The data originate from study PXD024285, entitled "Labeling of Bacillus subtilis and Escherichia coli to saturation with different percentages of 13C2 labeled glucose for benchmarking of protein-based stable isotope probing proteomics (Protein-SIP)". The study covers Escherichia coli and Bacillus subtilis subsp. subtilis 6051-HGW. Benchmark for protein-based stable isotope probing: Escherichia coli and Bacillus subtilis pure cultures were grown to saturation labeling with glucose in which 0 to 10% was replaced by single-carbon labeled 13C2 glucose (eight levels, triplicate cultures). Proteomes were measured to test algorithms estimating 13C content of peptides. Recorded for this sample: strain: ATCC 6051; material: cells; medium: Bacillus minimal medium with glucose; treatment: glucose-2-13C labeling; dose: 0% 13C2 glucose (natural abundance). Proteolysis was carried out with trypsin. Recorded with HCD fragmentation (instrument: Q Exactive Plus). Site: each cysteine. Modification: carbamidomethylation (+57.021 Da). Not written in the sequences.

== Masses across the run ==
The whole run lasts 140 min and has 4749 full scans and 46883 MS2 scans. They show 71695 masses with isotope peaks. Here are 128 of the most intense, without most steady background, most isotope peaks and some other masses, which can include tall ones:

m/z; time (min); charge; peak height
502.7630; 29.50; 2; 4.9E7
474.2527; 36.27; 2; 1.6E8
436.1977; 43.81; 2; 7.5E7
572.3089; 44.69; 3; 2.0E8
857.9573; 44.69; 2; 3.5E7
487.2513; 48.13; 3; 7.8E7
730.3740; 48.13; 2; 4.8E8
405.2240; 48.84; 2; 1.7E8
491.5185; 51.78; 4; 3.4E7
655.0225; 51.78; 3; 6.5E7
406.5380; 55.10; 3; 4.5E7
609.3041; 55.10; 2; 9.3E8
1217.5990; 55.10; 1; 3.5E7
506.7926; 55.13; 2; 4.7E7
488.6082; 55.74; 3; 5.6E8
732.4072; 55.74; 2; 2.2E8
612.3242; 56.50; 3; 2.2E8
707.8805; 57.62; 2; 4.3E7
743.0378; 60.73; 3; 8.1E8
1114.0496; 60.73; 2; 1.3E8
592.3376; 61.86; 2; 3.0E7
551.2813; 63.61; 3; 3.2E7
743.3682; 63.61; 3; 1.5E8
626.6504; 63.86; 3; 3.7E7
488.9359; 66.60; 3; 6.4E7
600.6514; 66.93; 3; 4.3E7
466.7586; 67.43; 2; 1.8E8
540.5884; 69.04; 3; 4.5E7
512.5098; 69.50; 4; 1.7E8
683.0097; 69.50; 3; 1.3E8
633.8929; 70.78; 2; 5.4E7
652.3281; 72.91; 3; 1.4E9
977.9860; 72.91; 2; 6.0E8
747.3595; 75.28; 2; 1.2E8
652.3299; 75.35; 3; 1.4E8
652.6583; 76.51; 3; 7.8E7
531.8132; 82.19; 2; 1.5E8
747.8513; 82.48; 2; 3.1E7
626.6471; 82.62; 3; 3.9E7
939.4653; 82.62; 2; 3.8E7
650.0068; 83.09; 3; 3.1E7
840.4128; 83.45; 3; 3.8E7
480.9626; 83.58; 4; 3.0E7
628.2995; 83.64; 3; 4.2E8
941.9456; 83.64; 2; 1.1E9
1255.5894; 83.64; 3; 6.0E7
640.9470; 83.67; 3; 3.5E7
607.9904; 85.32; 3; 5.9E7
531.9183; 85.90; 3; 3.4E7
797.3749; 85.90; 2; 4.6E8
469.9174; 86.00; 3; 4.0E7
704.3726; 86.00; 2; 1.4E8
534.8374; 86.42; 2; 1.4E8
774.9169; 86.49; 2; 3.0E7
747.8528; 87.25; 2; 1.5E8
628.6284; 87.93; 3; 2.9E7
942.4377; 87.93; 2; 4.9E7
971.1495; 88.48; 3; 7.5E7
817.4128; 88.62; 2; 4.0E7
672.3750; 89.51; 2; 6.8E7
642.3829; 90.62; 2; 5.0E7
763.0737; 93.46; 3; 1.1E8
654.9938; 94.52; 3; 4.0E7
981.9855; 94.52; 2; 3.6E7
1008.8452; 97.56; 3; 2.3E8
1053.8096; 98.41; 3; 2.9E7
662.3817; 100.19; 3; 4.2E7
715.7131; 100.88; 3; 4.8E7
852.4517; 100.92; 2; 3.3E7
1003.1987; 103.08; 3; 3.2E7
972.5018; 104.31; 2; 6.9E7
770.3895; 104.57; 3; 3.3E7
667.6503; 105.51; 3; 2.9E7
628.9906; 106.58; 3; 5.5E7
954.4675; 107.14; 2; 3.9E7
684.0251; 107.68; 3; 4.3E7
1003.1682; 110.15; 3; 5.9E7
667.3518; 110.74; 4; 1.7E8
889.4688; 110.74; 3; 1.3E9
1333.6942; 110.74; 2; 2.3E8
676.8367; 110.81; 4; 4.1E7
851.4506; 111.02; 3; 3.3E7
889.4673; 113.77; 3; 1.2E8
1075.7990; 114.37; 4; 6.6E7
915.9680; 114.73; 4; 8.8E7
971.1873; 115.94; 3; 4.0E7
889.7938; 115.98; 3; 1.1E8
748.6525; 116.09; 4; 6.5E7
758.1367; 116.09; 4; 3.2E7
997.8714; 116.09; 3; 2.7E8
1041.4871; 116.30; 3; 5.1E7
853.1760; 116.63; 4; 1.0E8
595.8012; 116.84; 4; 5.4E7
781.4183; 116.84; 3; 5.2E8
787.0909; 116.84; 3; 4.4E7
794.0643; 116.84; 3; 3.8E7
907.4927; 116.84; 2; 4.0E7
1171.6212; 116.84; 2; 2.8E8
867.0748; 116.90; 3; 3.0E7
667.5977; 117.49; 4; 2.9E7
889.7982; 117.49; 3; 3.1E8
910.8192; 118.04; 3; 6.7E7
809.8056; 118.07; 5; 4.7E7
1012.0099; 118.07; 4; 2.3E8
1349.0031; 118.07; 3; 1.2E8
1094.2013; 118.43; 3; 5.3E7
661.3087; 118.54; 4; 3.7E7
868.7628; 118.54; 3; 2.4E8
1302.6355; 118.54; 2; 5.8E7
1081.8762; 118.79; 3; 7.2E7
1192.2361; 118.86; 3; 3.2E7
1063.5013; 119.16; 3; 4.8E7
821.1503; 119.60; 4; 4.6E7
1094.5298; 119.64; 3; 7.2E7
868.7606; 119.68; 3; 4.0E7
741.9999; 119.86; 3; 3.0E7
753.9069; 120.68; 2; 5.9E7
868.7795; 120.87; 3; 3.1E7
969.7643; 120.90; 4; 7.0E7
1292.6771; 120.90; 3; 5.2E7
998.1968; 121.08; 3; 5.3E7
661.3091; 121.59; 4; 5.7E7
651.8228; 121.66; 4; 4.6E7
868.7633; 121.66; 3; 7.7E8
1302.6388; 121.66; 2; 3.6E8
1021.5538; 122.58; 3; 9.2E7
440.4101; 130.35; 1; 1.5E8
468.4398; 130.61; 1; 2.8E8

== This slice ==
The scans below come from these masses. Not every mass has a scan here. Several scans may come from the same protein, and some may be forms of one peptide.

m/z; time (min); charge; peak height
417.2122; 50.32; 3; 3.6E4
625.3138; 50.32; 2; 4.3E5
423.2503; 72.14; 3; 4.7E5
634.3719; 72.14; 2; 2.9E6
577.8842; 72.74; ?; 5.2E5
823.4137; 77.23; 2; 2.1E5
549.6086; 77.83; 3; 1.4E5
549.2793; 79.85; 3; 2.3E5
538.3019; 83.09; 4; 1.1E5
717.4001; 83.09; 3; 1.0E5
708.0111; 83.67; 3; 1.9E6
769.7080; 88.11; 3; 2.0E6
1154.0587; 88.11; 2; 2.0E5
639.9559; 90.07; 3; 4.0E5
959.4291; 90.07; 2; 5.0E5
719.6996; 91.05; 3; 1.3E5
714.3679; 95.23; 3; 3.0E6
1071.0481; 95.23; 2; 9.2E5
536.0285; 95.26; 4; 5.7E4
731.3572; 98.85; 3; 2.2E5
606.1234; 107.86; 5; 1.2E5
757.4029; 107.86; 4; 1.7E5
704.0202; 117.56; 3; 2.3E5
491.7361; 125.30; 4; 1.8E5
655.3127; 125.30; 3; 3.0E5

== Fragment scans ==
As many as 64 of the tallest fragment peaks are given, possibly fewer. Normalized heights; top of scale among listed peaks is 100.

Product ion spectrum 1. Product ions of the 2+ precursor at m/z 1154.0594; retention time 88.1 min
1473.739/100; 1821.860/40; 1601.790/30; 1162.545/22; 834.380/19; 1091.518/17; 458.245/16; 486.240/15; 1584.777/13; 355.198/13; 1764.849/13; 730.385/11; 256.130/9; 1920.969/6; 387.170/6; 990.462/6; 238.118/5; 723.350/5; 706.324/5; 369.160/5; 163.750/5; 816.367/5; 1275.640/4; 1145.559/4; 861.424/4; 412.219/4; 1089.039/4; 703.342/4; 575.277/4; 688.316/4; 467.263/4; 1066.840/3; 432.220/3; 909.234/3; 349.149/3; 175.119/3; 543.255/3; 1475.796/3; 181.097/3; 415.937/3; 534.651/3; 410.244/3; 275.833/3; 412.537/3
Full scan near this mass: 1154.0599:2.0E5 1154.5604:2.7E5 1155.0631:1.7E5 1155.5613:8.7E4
Proposed sequence: MPSAVGYQPTLATEMGQLQER [99%]
Peak annotations:
175.119 → y1
238.118 → int. PSA-H2O
256.130 → int. PSA
349.149 → int. GYQ
355.198 → int. PSAV
369.160 → b4-H2O
387.170 → b4
412.219 → int. PSAVG
432.220 → y3
458.245 → a5
486.240 → b5
543.255 → b6
688.316 → b7-H2O
706.324 → b7
730.385 → y6
816.367 → b8-H2O
834.380 → b8
861.424 → y7
990.462 → y8
1091.518 → y9
1145.559 → b11
1162.545 → y10
1275.640 → y11
1473.739 → y13
1584.777 → y14-NH3
1601.790 → y14
1764.849 → y15
1821.860 → y16
1920.969 → y17

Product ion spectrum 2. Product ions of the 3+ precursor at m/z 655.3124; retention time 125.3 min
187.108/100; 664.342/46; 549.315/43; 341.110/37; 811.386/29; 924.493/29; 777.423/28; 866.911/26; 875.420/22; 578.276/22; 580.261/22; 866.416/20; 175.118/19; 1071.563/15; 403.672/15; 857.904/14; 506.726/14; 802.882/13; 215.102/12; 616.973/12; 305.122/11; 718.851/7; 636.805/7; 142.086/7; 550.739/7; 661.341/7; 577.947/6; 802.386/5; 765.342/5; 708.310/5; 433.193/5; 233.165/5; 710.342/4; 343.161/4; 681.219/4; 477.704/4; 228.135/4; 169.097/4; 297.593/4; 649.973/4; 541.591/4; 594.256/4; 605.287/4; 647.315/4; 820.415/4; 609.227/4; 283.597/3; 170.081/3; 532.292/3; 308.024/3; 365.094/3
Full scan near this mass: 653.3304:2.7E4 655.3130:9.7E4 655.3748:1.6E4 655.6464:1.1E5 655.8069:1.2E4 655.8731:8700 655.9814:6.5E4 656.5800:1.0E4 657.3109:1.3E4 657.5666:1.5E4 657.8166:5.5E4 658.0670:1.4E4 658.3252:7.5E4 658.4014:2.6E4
Proposed sequence: DVQGQDVLFFIDNIFR, carrying a calcium ion in place of two protons (+37.947 Da) at an undetermined site [90%]
Peak annotations:
175.118 → y1
187.108 → a2
215.102 → b2
228.135 → int. VQ
343.161 → b3
532.292 → y4-NH3
549.315 → y4
616.973 → y15^3
647.315 → y5-NH3
664.342 → y5
681.219 → b6
710.342 → y11-NH3^2
718.851 → y11^2
777.423 → y6
802.386 → y13-H2O^2
802.882 → y13-NH3^2
811.386 → y13^2
866.416 → y14-H2O^2
866.911 → y14-NH3^2
875.420 → y14^2
924.493 → y7
1071.563 → y8

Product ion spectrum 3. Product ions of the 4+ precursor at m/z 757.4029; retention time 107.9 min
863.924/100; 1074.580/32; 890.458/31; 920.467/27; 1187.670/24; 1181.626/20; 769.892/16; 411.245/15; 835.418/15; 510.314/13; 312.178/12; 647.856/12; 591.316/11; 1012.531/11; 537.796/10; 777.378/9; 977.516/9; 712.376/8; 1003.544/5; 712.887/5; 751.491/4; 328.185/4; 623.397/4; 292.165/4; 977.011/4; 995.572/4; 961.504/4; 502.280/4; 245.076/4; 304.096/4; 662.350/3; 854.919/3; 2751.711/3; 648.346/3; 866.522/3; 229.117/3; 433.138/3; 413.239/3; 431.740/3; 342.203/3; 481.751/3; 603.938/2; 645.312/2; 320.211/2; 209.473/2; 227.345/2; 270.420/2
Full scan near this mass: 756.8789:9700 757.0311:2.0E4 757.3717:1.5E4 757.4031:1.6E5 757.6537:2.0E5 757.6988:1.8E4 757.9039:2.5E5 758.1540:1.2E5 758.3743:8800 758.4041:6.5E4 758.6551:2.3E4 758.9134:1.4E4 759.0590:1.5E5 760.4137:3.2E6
Proposed sequence: YKELQDIIAILGMDELGEEDKLVVHR [99%]
Peak annotations:
229.117 → int. DI
245.076 → int. DE
292.165 → b2
304.096 → int. GMD
312.178 → y2
342.203 → int. DII
411.245 → y3
413.239 → int. DIIA
433.138 → int. GMDE
502.280 → b8^2
510.314 → y4
537.796 → b9^2
591.316 → y10^2
623.397 → y5
647.856 → y11^2
662.350 → b5
712.376 → y12^2
751.491 → y6
769.892 → y13^2
777.378 → b6
835.418 → y14^2
854.919 → y15-H2O^2
863.924 → y15^2
866.522 → y7
890.458 → b7
920.467 → y16^2
977.011 → y17^2
977.516 → y17^2 13C
995.572 → y8
1003.544 → b8
1012.531 → y18^2
1074.580 → b9
1181.626 → y10
1187.670 → b10

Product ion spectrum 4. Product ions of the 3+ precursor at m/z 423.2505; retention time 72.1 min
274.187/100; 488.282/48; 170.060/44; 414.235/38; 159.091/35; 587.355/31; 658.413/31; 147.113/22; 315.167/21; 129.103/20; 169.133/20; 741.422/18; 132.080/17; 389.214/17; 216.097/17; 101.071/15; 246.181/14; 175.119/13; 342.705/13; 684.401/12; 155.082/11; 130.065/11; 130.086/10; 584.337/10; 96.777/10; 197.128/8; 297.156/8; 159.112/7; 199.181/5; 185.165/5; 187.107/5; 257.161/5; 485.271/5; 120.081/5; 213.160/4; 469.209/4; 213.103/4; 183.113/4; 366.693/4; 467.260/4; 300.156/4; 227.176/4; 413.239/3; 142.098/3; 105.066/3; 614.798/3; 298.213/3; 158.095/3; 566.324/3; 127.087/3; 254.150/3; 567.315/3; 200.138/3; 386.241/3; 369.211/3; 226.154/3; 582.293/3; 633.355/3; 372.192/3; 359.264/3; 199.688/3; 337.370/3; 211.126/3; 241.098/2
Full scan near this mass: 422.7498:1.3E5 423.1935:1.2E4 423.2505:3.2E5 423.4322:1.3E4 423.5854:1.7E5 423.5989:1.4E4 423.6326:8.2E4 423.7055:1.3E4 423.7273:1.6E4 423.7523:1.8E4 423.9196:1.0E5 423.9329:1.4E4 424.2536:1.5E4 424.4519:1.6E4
Proposed sequence: VSQVLGPVVDVR [99%]
Peak annotations:
101.071 → imm(Q)
127.087 → int. GP-CO
155.082 → int. GP
158.095 → y1-NH3
159.112 → a2
169.133 → int. PV-CO
175.119 → y1
185.165 → int. VL-CO
187.107 → b2
197.128 → int. PV
213.160 → int. VL
216.097 → int. SQ
254.150 → int. GPV
257.161 → y2-NH3
274.187 → y2
297.156 → b3-H2O
315.167 → b3
342.705 → y6^2
372.192 → y3-NH3
386.241 → a4
389.214 → y3
413.239 → int. VVDV
414.235 → b4
488.282 → y4
566.324 → b6-H2O
567.315 → b6-NH3
584.337 → b6
587.355 → y5
684.401 → y6
741.422 → y7

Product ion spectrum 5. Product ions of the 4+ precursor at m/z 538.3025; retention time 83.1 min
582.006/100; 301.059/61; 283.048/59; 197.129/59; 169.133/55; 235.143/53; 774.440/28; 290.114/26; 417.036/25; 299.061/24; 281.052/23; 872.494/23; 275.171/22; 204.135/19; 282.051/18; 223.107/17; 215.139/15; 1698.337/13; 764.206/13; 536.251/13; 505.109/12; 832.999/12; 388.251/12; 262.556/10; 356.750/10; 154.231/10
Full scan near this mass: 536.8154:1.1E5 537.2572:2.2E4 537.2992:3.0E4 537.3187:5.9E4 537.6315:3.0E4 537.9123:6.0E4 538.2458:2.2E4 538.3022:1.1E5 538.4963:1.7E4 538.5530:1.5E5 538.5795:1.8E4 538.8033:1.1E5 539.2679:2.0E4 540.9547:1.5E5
Proposed sequence: GSYVPVKETVQGFKEILAGK [90%]
Peak annotations:
204.135 → y2
275.171 → y3
290.114 → b3-H2O
388.251 → y4
582.006 → y16^3
774.440 → y14^2
872.494 → y16^2

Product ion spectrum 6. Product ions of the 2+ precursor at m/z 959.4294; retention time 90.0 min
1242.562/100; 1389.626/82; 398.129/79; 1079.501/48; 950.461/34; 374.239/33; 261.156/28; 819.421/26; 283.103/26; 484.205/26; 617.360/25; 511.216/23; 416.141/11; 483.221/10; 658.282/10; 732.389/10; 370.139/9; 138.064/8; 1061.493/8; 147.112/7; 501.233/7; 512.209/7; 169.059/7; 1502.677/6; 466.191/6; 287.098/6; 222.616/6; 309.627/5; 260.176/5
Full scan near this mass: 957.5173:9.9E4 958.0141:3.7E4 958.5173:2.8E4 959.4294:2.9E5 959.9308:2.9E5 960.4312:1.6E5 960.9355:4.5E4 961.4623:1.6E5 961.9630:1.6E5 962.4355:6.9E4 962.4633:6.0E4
Proposed sequence: EGNDLFYEMSDSGVINK [99%]
Peak annotations:
147.112 → y1
169.059 → b2-H2O
261.156 → y2
283.103 → b3-H2O
287.098 → int. GND
374.239 → y3
398.129 → b4-H2O
416.141 → b4
511.216 → b5-H2O
617.360 → y6
658.282 → b6-H2O
732.389 → y7
819.421 → y8
950.461 → y9
1061.493 → y10-H2O
1079.501 → y10
1242.562 → y11
1389.626 → y12

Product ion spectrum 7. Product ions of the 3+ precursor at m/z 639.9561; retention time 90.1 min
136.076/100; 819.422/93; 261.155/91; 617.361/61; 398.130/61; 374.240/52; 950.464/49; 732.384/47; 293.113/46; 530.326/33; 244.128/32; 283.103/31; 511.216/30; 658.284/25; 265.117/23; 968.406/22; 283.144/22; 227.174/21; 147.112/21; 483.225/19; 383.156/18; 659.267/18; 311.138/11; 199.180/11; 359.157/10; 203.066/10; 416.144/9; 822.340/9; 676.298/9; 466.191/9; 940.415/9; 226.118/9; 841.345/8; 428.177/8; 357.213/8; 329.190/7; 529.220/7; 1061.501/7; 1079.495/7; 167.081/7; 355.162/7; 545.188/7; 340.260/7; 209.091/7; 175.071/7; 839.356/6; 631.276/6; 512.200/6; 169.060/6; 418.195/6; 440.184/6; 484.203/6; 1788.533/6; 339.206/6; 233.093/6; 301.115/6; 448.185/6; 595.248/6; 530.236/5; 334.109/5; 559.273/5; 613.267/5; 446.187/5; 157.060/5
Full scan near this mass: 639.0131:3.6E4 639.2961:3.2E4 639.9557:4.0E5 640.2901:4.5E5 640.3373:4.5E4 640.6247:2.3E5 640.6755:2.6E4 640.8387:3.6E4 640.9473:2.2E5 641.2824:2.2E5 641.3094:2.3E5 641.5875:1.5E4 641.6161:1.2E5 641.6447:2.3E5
Same neutral mass as scan 6, in a different charge state and at about the same time. Recurring here: scan 6's y1, y2, y3, y6, y7, y8, y9 and y10.
Proposed sequence: EGNDLFYEMSDSGVINK [99%]
Peak annotations:
136.076 → imm(Y)
147.112 → y1
169.060 → b2-H2O
175.071 → int. SD-CO
203.066 → int. SD
244.128 → y2-NH3
261.155 → y2
265.117 → int. YE-CO
283.103 → b3-H2O
283.144 → int. FY-CO
293.113 → int. YE
301.115 → b3
311.138 → int. FY
357.213 → y3-NH3
359.157 → int. DSGV
374.240 → y3
398.130 → b4-H2O
416.144 → b4
440.184 → int. FYE
511.216 → b5-H2O
512.200 → b5-NH3
529.220 → b5
530.326 → y5
613.267 → y11-NH3^2
617.361 → y6
658.284 → b6-H2O
659.267 → b6-NH3
676.298 → b6
732.384 → y7
819.422 → y8
822.340 → b7-NH3
839.356 → b7
950.464 → y9
968.406 → b8
1061.501 → y10-H2O
1079.495 → y10

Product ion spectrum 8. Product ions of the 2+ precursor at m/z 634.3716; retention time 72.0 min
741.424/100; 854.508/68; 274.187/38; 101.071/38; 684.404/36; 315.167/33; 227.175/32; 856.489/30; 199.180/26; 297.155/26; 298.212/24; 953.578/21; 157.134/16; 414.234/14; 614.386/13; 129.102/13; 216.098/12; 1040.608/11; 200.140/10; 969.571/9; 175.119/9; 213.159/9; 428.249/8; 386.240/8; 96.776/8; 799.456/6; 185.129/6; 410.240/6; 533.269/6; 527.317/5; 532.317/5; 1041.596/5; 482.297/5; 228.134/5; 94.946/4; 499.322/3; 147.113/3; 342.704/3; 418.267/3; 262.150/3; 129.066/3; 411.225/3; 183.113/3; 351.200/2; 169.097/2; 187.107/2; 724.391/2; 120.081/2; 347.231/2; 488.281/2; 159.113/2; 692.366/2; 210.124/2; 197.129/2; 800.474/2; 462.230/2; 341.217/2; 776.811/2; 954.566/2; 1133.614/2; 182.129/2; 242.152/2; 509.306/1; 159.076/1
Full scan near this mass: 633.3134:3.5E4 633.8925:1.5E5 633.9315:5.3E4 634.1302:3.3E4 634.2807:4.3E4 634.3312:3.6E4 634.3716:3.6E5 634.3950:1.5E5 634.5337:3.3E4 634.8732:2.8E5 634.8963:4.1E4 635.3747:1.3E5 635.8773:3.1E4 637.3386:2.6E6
Same neutral mass as scan 4, at another charge and at about the same time. Recurring here: scan 4's b3, b4, y1, y2, y4, y6, y6^2 and y7.
Proposed sequence: VSQVLGPVVDVR [99%]
Peak annotations:
101.071 → imm(Q)
159.113 → a2
169.097 → b2-H2O
175.119 → y1
187.107 → b2
197.129 → int. PV
200.140 → int. QV-CO
213.159 → int. VL
216.098 → int. SQ
228.134 → int. QV
274.187 → y2
297.155 → b3-H2O
315.167 → b3
341.217 → int. QVL
342.704 → y6^2
386.240 → a4
411.225 → int. PVVD
414.234 → b4
428.249 → int. SQVL
488.281 → y4
499.322 → a5
509.306 → b5-H2O
527.317 → b5
532.317 → y10-H2O^2
684.404 → y6
724.391 → y7-NH3
741.424 → y7
854.508 → y8
953.578 → y9
Probable second peptide in the scan: LLAIGGQPVATVK, charge 2, m/z 633.89; its peaks: y1 147.113, b2 227.175, b3 298.212, y3 347.231, y4 418.267, y6 614.386, y9 856.489, y10 969.571, y11 1040.608

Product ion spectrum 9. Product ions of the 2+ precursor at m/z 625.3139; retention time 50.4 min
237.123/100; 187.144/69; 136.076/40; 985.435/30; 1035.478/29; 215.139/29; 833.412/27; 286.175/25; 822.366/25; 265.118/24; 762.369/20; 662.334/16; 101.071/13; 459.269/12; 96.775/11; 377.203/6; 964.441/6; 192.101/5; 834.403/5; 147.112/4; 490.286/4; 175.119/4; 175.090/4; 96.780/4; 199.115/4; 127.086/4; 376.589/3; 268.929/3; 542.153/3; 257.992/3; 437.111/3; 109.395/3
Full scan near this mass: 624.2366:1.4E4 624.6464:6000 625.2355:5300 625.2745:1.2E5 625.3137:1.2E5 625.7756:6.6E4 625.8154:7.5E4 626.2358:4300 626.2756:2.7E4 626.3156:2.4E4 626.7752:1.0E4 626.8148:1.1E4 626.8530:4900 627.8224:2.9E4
Proposed sequence: TIAMASTDGVQR [99%]
Peak annotations:
101.071 → imm(Q)
175.119 → y1
187.144 → a2
215.139 → b2
286.175 → b3
459.269 → y4
762.369 → y7
833.412 → y8
964.441 → y9
1035.478 → y10
Probable second peptide in the scan: TYYCGDITEK, charge 2, m/z 625.27; its peaks: y1 147.112, b2 265.118, y3 377.203, y4 490.286, y6 662.334, y7 822.366, y8 985.435

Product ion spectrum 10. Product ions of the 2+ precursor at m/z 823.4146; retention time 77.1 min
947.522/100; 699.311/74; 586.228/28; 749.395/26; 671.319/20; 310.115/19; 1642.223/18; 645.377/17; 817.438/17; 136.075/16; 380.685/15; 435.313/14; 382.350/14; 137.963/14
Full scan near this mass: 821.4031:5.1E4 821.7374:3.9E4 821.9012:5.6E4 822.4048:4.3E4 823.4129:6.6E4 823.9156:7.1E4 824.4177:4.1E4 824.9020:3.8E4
Proposed sequence: FEDGHLPEIYNAIK [60%]
Peak annotations:
136.075 → imm(Y)
310.115 → int. DGH
586.228 → b5
671.319 → a6
699.311 → b6
947.522 → y8

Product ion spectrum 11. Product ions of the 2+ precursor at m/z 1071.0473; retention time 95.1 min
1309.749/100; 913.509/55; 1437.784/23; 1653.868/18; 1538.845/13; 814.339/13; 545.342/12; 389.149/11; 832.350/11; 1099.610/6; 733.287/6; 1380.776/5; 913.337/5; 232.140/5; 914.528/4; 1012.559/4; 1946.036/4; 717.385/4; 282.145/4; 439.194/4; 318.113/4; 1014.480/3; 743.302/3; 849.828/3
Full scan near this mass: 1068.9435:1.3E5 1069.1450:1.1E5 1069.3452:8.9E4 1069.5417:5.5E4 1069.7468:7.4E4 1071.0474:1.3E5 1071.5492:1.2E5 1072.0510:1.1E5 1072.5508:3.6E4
Proposed sequence: GMEAVDTGAPISVPVGDVTLGR [99%]
Peak annotations:
232.140 → y2
318.113 → b3
389.149 → b4
545.342 → y5
717.385 → y7
743.302 → b8-H2O
814.339 → b9-H2O
832.350 → b9
913.509 → y9
1012.559 → y10
1099.610 → y11
1309.749 → y13
1380.776 → y14
1437.784 → y15
1538.845 → y16
1653.868 → y17

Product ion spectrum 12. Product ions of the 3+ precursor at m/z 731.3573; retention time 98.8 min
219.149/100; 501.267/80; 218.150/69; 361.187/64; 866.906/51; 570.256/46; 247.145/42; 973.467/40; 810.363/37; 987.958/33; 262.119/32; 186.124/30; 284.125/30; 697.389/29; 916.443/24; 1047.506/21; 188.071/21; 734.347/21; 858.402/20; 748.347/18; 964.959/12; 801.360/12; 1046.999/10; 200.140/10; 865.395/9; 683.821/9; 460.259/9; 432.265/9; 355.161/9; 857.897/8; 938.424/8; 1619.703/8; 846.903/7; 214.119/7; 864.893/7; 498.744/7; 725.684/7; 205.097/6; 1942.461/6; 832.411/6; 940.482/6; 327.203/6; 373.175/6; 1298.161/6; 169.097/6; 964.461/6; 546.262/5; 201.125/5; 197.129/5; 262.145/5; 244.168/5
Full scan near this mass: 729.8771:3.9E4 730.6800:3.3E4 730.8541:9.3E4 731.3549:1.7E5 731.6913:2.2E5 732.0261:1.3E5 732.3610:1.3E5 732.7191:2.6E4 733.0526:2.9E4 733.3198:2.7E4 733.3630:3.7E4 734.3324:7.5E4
Proposed sequence: VFNVLGENIDLNEPVPADAK with a calcium ion in place of two protons (+37.947 Da); the site is not settled [40%]
Peak annotations:
169.097 → int. PA
186.124 → int. NV-CO
197.129 → int. PV
200.140 → y2-H2O
201.125 → y2-NH3
214.119 → int. NV
218.150 → y2
219.149 → a2
247.145 → b2
262.119 → int. FN
284.125 → int. PAD
327.203 → int. NVL
355.161 → int. PADA
361.187 → b3
432.265 → a4
460.259 → b4
501.267 → y5
697.389 → y7
725.684 → p-NH3^3
801.360 → y15-H2O^2
810.363 → y15^2
857.897 → y16-H2O^2
858.402 → y16-NH3^2
866.906 → y16^2
916.443 → y17^2
940.482 → y9
964.461 → y18-H2O^2
964.959 → y18-NH3^2
973.467 → y18^2
1046.999 → y19^2
1047.506 → y19^2 13C
1619.703 → y15

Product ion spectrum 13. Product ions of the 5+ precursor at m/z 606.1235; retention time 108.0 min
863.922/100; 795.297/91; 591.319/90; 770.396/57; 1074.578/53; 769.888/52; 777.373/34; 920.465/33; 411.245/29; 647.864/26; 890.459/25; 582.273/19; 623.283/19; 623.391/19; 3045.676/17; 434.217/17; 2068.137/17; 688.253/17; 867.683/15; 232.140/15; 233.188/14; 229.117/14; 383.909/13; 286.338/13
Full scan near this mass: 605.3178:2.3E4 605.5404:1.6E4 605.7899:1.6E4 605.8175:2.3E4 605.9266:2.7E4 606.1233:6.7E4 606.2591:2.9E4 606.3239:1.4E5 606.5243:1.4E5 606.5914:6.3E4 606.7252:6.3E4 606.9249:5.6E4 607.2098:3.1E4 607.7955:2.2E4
The same neutral mass as scan 3, in a different charge state and at about the same time. Recurring here: scan 3's b9, y3, y5, y10^2, y11^2, y13^2, y15^2 and y16^2.
Proposed sequence: YKELQDIIAILGMDELGEEDKLVVHR [90%]
Peak annotations:
229.117 → int. DI
411.245 → y3
591.319 → y10^2
623.391 → y5
647.864 → y11^2
769.888 → y13^2
770.396 → y13^2 13C
777.373 → b6
863.922 → y15^2
890.459 → b7
920.465 → y16^2
1074.578 → b9

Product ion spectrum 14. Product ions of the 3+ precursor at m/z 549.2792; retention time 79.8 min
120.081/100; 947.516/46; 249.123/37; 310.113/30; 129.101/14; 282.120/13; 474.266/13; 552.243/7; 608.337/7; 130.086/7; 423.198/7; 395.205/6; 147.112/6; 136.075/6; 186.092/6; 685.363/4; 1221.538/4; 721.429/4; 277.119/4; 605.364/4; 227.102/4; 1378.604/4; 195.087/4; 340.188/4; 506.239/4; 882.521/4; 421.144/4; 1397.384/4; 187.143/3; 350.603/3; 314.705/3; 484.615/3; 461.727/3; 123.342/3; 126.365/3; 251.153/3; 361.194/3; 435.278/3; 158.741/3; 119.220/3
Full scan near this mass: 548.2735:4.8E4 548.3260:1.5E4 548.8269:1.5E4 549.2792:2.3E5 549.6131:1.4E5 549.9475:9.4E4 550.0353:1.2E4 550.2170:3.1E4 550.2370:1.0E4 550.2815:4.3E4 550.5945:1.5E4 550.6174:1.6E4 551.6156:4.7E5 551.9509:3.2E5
Proposed sequence: FEDGHLPEIYNAIK [90%]
Peak annotations:
120.081 → imm(F)
129.101 → y1-H2O
130.086 → y1-NH3
136.075 → imm(Y)
147.112 → y1
195.087 → int. GH
227.102 → int. PE
249.123 → a2
277.119 → b2
310.113 → int. DGH
340.188 → int. LPE
423.198 → int. DGHL
474.266 → y8^2
608.337 → y5
685.363 → y12^2
721.429 → y6
947.516 → y8

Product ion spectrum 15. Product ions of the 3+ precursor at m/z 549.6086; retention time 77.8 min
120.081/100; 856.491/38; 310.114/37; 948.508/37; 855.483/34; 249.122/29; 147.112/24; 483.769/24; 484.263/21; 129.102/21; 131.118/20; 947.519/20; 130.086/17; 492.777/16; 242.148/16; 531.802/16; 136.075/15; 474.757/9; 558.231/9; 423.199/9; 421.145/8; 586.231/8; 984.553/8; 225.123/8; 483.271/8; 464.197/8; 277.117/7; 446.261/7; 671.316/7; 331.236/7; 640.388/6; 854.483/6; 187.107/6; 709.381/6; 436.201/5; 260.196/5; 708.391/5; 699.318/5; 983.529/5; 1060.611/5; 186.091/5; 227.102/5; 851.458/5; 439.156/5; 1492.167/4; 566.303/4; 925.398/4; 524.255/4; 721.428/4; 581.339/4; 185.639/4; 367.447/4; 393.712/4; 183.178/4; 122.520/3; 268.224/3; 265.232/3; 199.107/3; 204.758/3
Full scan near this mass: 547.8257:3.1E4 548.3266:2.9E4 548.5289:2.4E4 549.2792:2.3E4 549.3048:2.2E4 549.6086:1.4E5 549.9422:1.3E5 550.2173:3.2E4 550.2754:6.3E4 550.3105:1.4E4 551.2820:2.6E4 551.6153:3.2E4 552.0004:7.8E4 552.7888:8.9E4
Against scan 14, this peptide measures about 0.99 Da heavier. Recurring here: scan 14's b2 and y1. Moved by the same mass, divided by the ion's charge: scan 14's y8 to 948.508, y8^2 to 474.757.
Proposed sequence: FEDGHLPEIYN(deam)AIK [98%]
Peak annotations:
120.081 → imm(F)
129.102 → y1-H2O
130.086 → y1-NH3
136.075 → imm(Y)
147.112 → y1
249.122 → a2
260.196 → y2
277.117 → b2
310.114 → int. DGH
331.236 → y3
423.199 → int. DGHL
439.156 → int. EDGH
446.261 → y4
474.757 → y8^2
558.231 → a5
586.231 → b5
671.316 → a6
699.318 → b6
851.458 → y7
925.398 → b8
948.508 → y8

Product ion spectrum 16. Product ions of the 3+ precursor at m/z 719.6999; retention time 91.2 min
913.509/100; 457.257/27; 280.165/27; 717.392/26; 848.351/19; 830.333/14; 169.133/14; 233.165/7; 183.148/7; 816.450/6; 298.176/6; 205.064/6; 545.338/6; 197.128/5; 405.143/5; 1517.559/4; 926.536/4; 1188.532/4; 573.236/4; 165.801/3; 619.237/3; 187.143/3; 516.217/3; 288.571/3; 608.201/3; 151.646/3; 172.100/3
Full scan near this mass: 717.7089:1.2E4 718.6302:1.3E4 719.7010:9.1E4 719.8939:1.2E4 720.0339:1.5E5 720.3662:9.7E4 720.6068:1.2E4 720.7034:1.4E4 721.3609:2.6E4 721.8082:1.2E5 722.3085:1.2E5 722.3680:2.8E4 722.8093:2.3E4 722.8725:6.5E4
Relative to scan 11, this peptide measures about 16.00 Da heavier. Shared peaks include that scan's y5, y7 and y9. Moved by the same mass: that scan's b4 to 405.143, b9 to 848.351.
Proposed sequence: GM(ox)EAVDTGAPISVPVGDVTLGR [90%]
Peak annotations:
169.133 → int. VP-CO
197.128 → int. VP
205.064 → b2
280.165 → int. PIS-H2O
298.176 → int. PIS
405.143 → b4
457.257 → y9^2
545.338 → y5
619.237 → b6
717.392 → y7
816.450 → y8
830.333 → b9-H2O
848.351 → b9
913.509 → y9

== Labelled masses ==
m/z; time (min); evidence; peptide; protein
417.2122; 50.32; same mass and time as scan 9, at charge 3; TIAMASTDGVQR; atpD
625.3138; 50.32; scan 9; TIAMASTDGVQR; atpD
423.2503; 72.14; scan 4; VSQVLGPVVDVR; atpD
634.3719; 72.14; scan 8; VSQVLGPVVDVR; atpD
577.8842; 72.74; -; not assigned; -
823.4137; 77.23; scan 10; FEDGHLPEIYNAIK (uncertain); atpD, if the peptide is right
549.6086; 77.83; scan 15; FEDGHLPEIYN(deam)AIK; atpD
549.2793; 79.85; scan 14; FEDGHLPEIYNAIK; atpD
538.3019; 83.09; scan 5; GSYVPVKETVQGFKEILAGK; atpD
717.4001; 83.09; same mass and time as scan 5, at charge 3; GSYVPVKETVQGFKEILAGK; atpD
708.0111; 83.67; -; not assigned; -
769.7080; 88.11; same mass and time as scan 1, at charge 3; MPSAVGYQPTLATEMGQLQER; atpD
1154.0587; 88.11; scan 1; MPSAVGYQPTLATEMGQLQER; atpD
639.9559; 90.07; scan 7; EGNDLFYEMSDSGVINK; atpD
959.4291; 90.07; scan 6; EGNDLFYEMSDSGVINK; atpD
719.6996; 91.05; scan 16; GM(ox)EAVDTGAPISVPVGDVTLGR; atpD
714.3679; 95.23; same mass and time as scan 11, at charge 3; GMEAVDTGAPISVPVGDVTLGR; atpD
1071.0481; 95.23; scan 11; GMEAVDTGAPISVPVGDVTLGR; atpD
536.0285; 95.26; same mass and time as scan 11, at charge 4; GMEAVDTGAPISVPVGDVTLGR; atpD
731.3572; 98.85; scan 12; VFNVLGENIDLNEPVPADAK with a calcium ion in place of two protons (+37.947 Da) (unlocalised) (only a guess); atpD, if the peptide is right
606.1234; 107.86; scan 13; YKELQDIIAILGMDELGEEDKLVVHR; atpD
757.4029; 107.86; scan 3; YKELQDIIAILGMDELGEEDKLVVHR; atpD
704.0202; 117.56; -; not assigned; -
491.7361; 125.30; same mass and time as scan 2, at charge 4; DVQGQDVLFFIDNIFR with a calcium ion in place of two protons (+37.947 Da) (unlocalised); atpD
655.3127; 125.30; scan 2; DVQGQDVLFFIDNIFR with a calcium ion in place of two protons (+37.947 Da) (unlocalised); atpD

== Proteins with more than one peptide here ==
- Scans 1, 2, 3, 4, 5, 6, 7, 8, 9, 11, 13, 14, 15 and 16: 9 peptides of ATP synthase subunit beta (atpD, P37809). These scans cover residues 6-31, 61-94, 194-210, 241-256, 271-291, 377-402 and 425-444 of its 473 residues. Scans 10 and 12 may belong here too.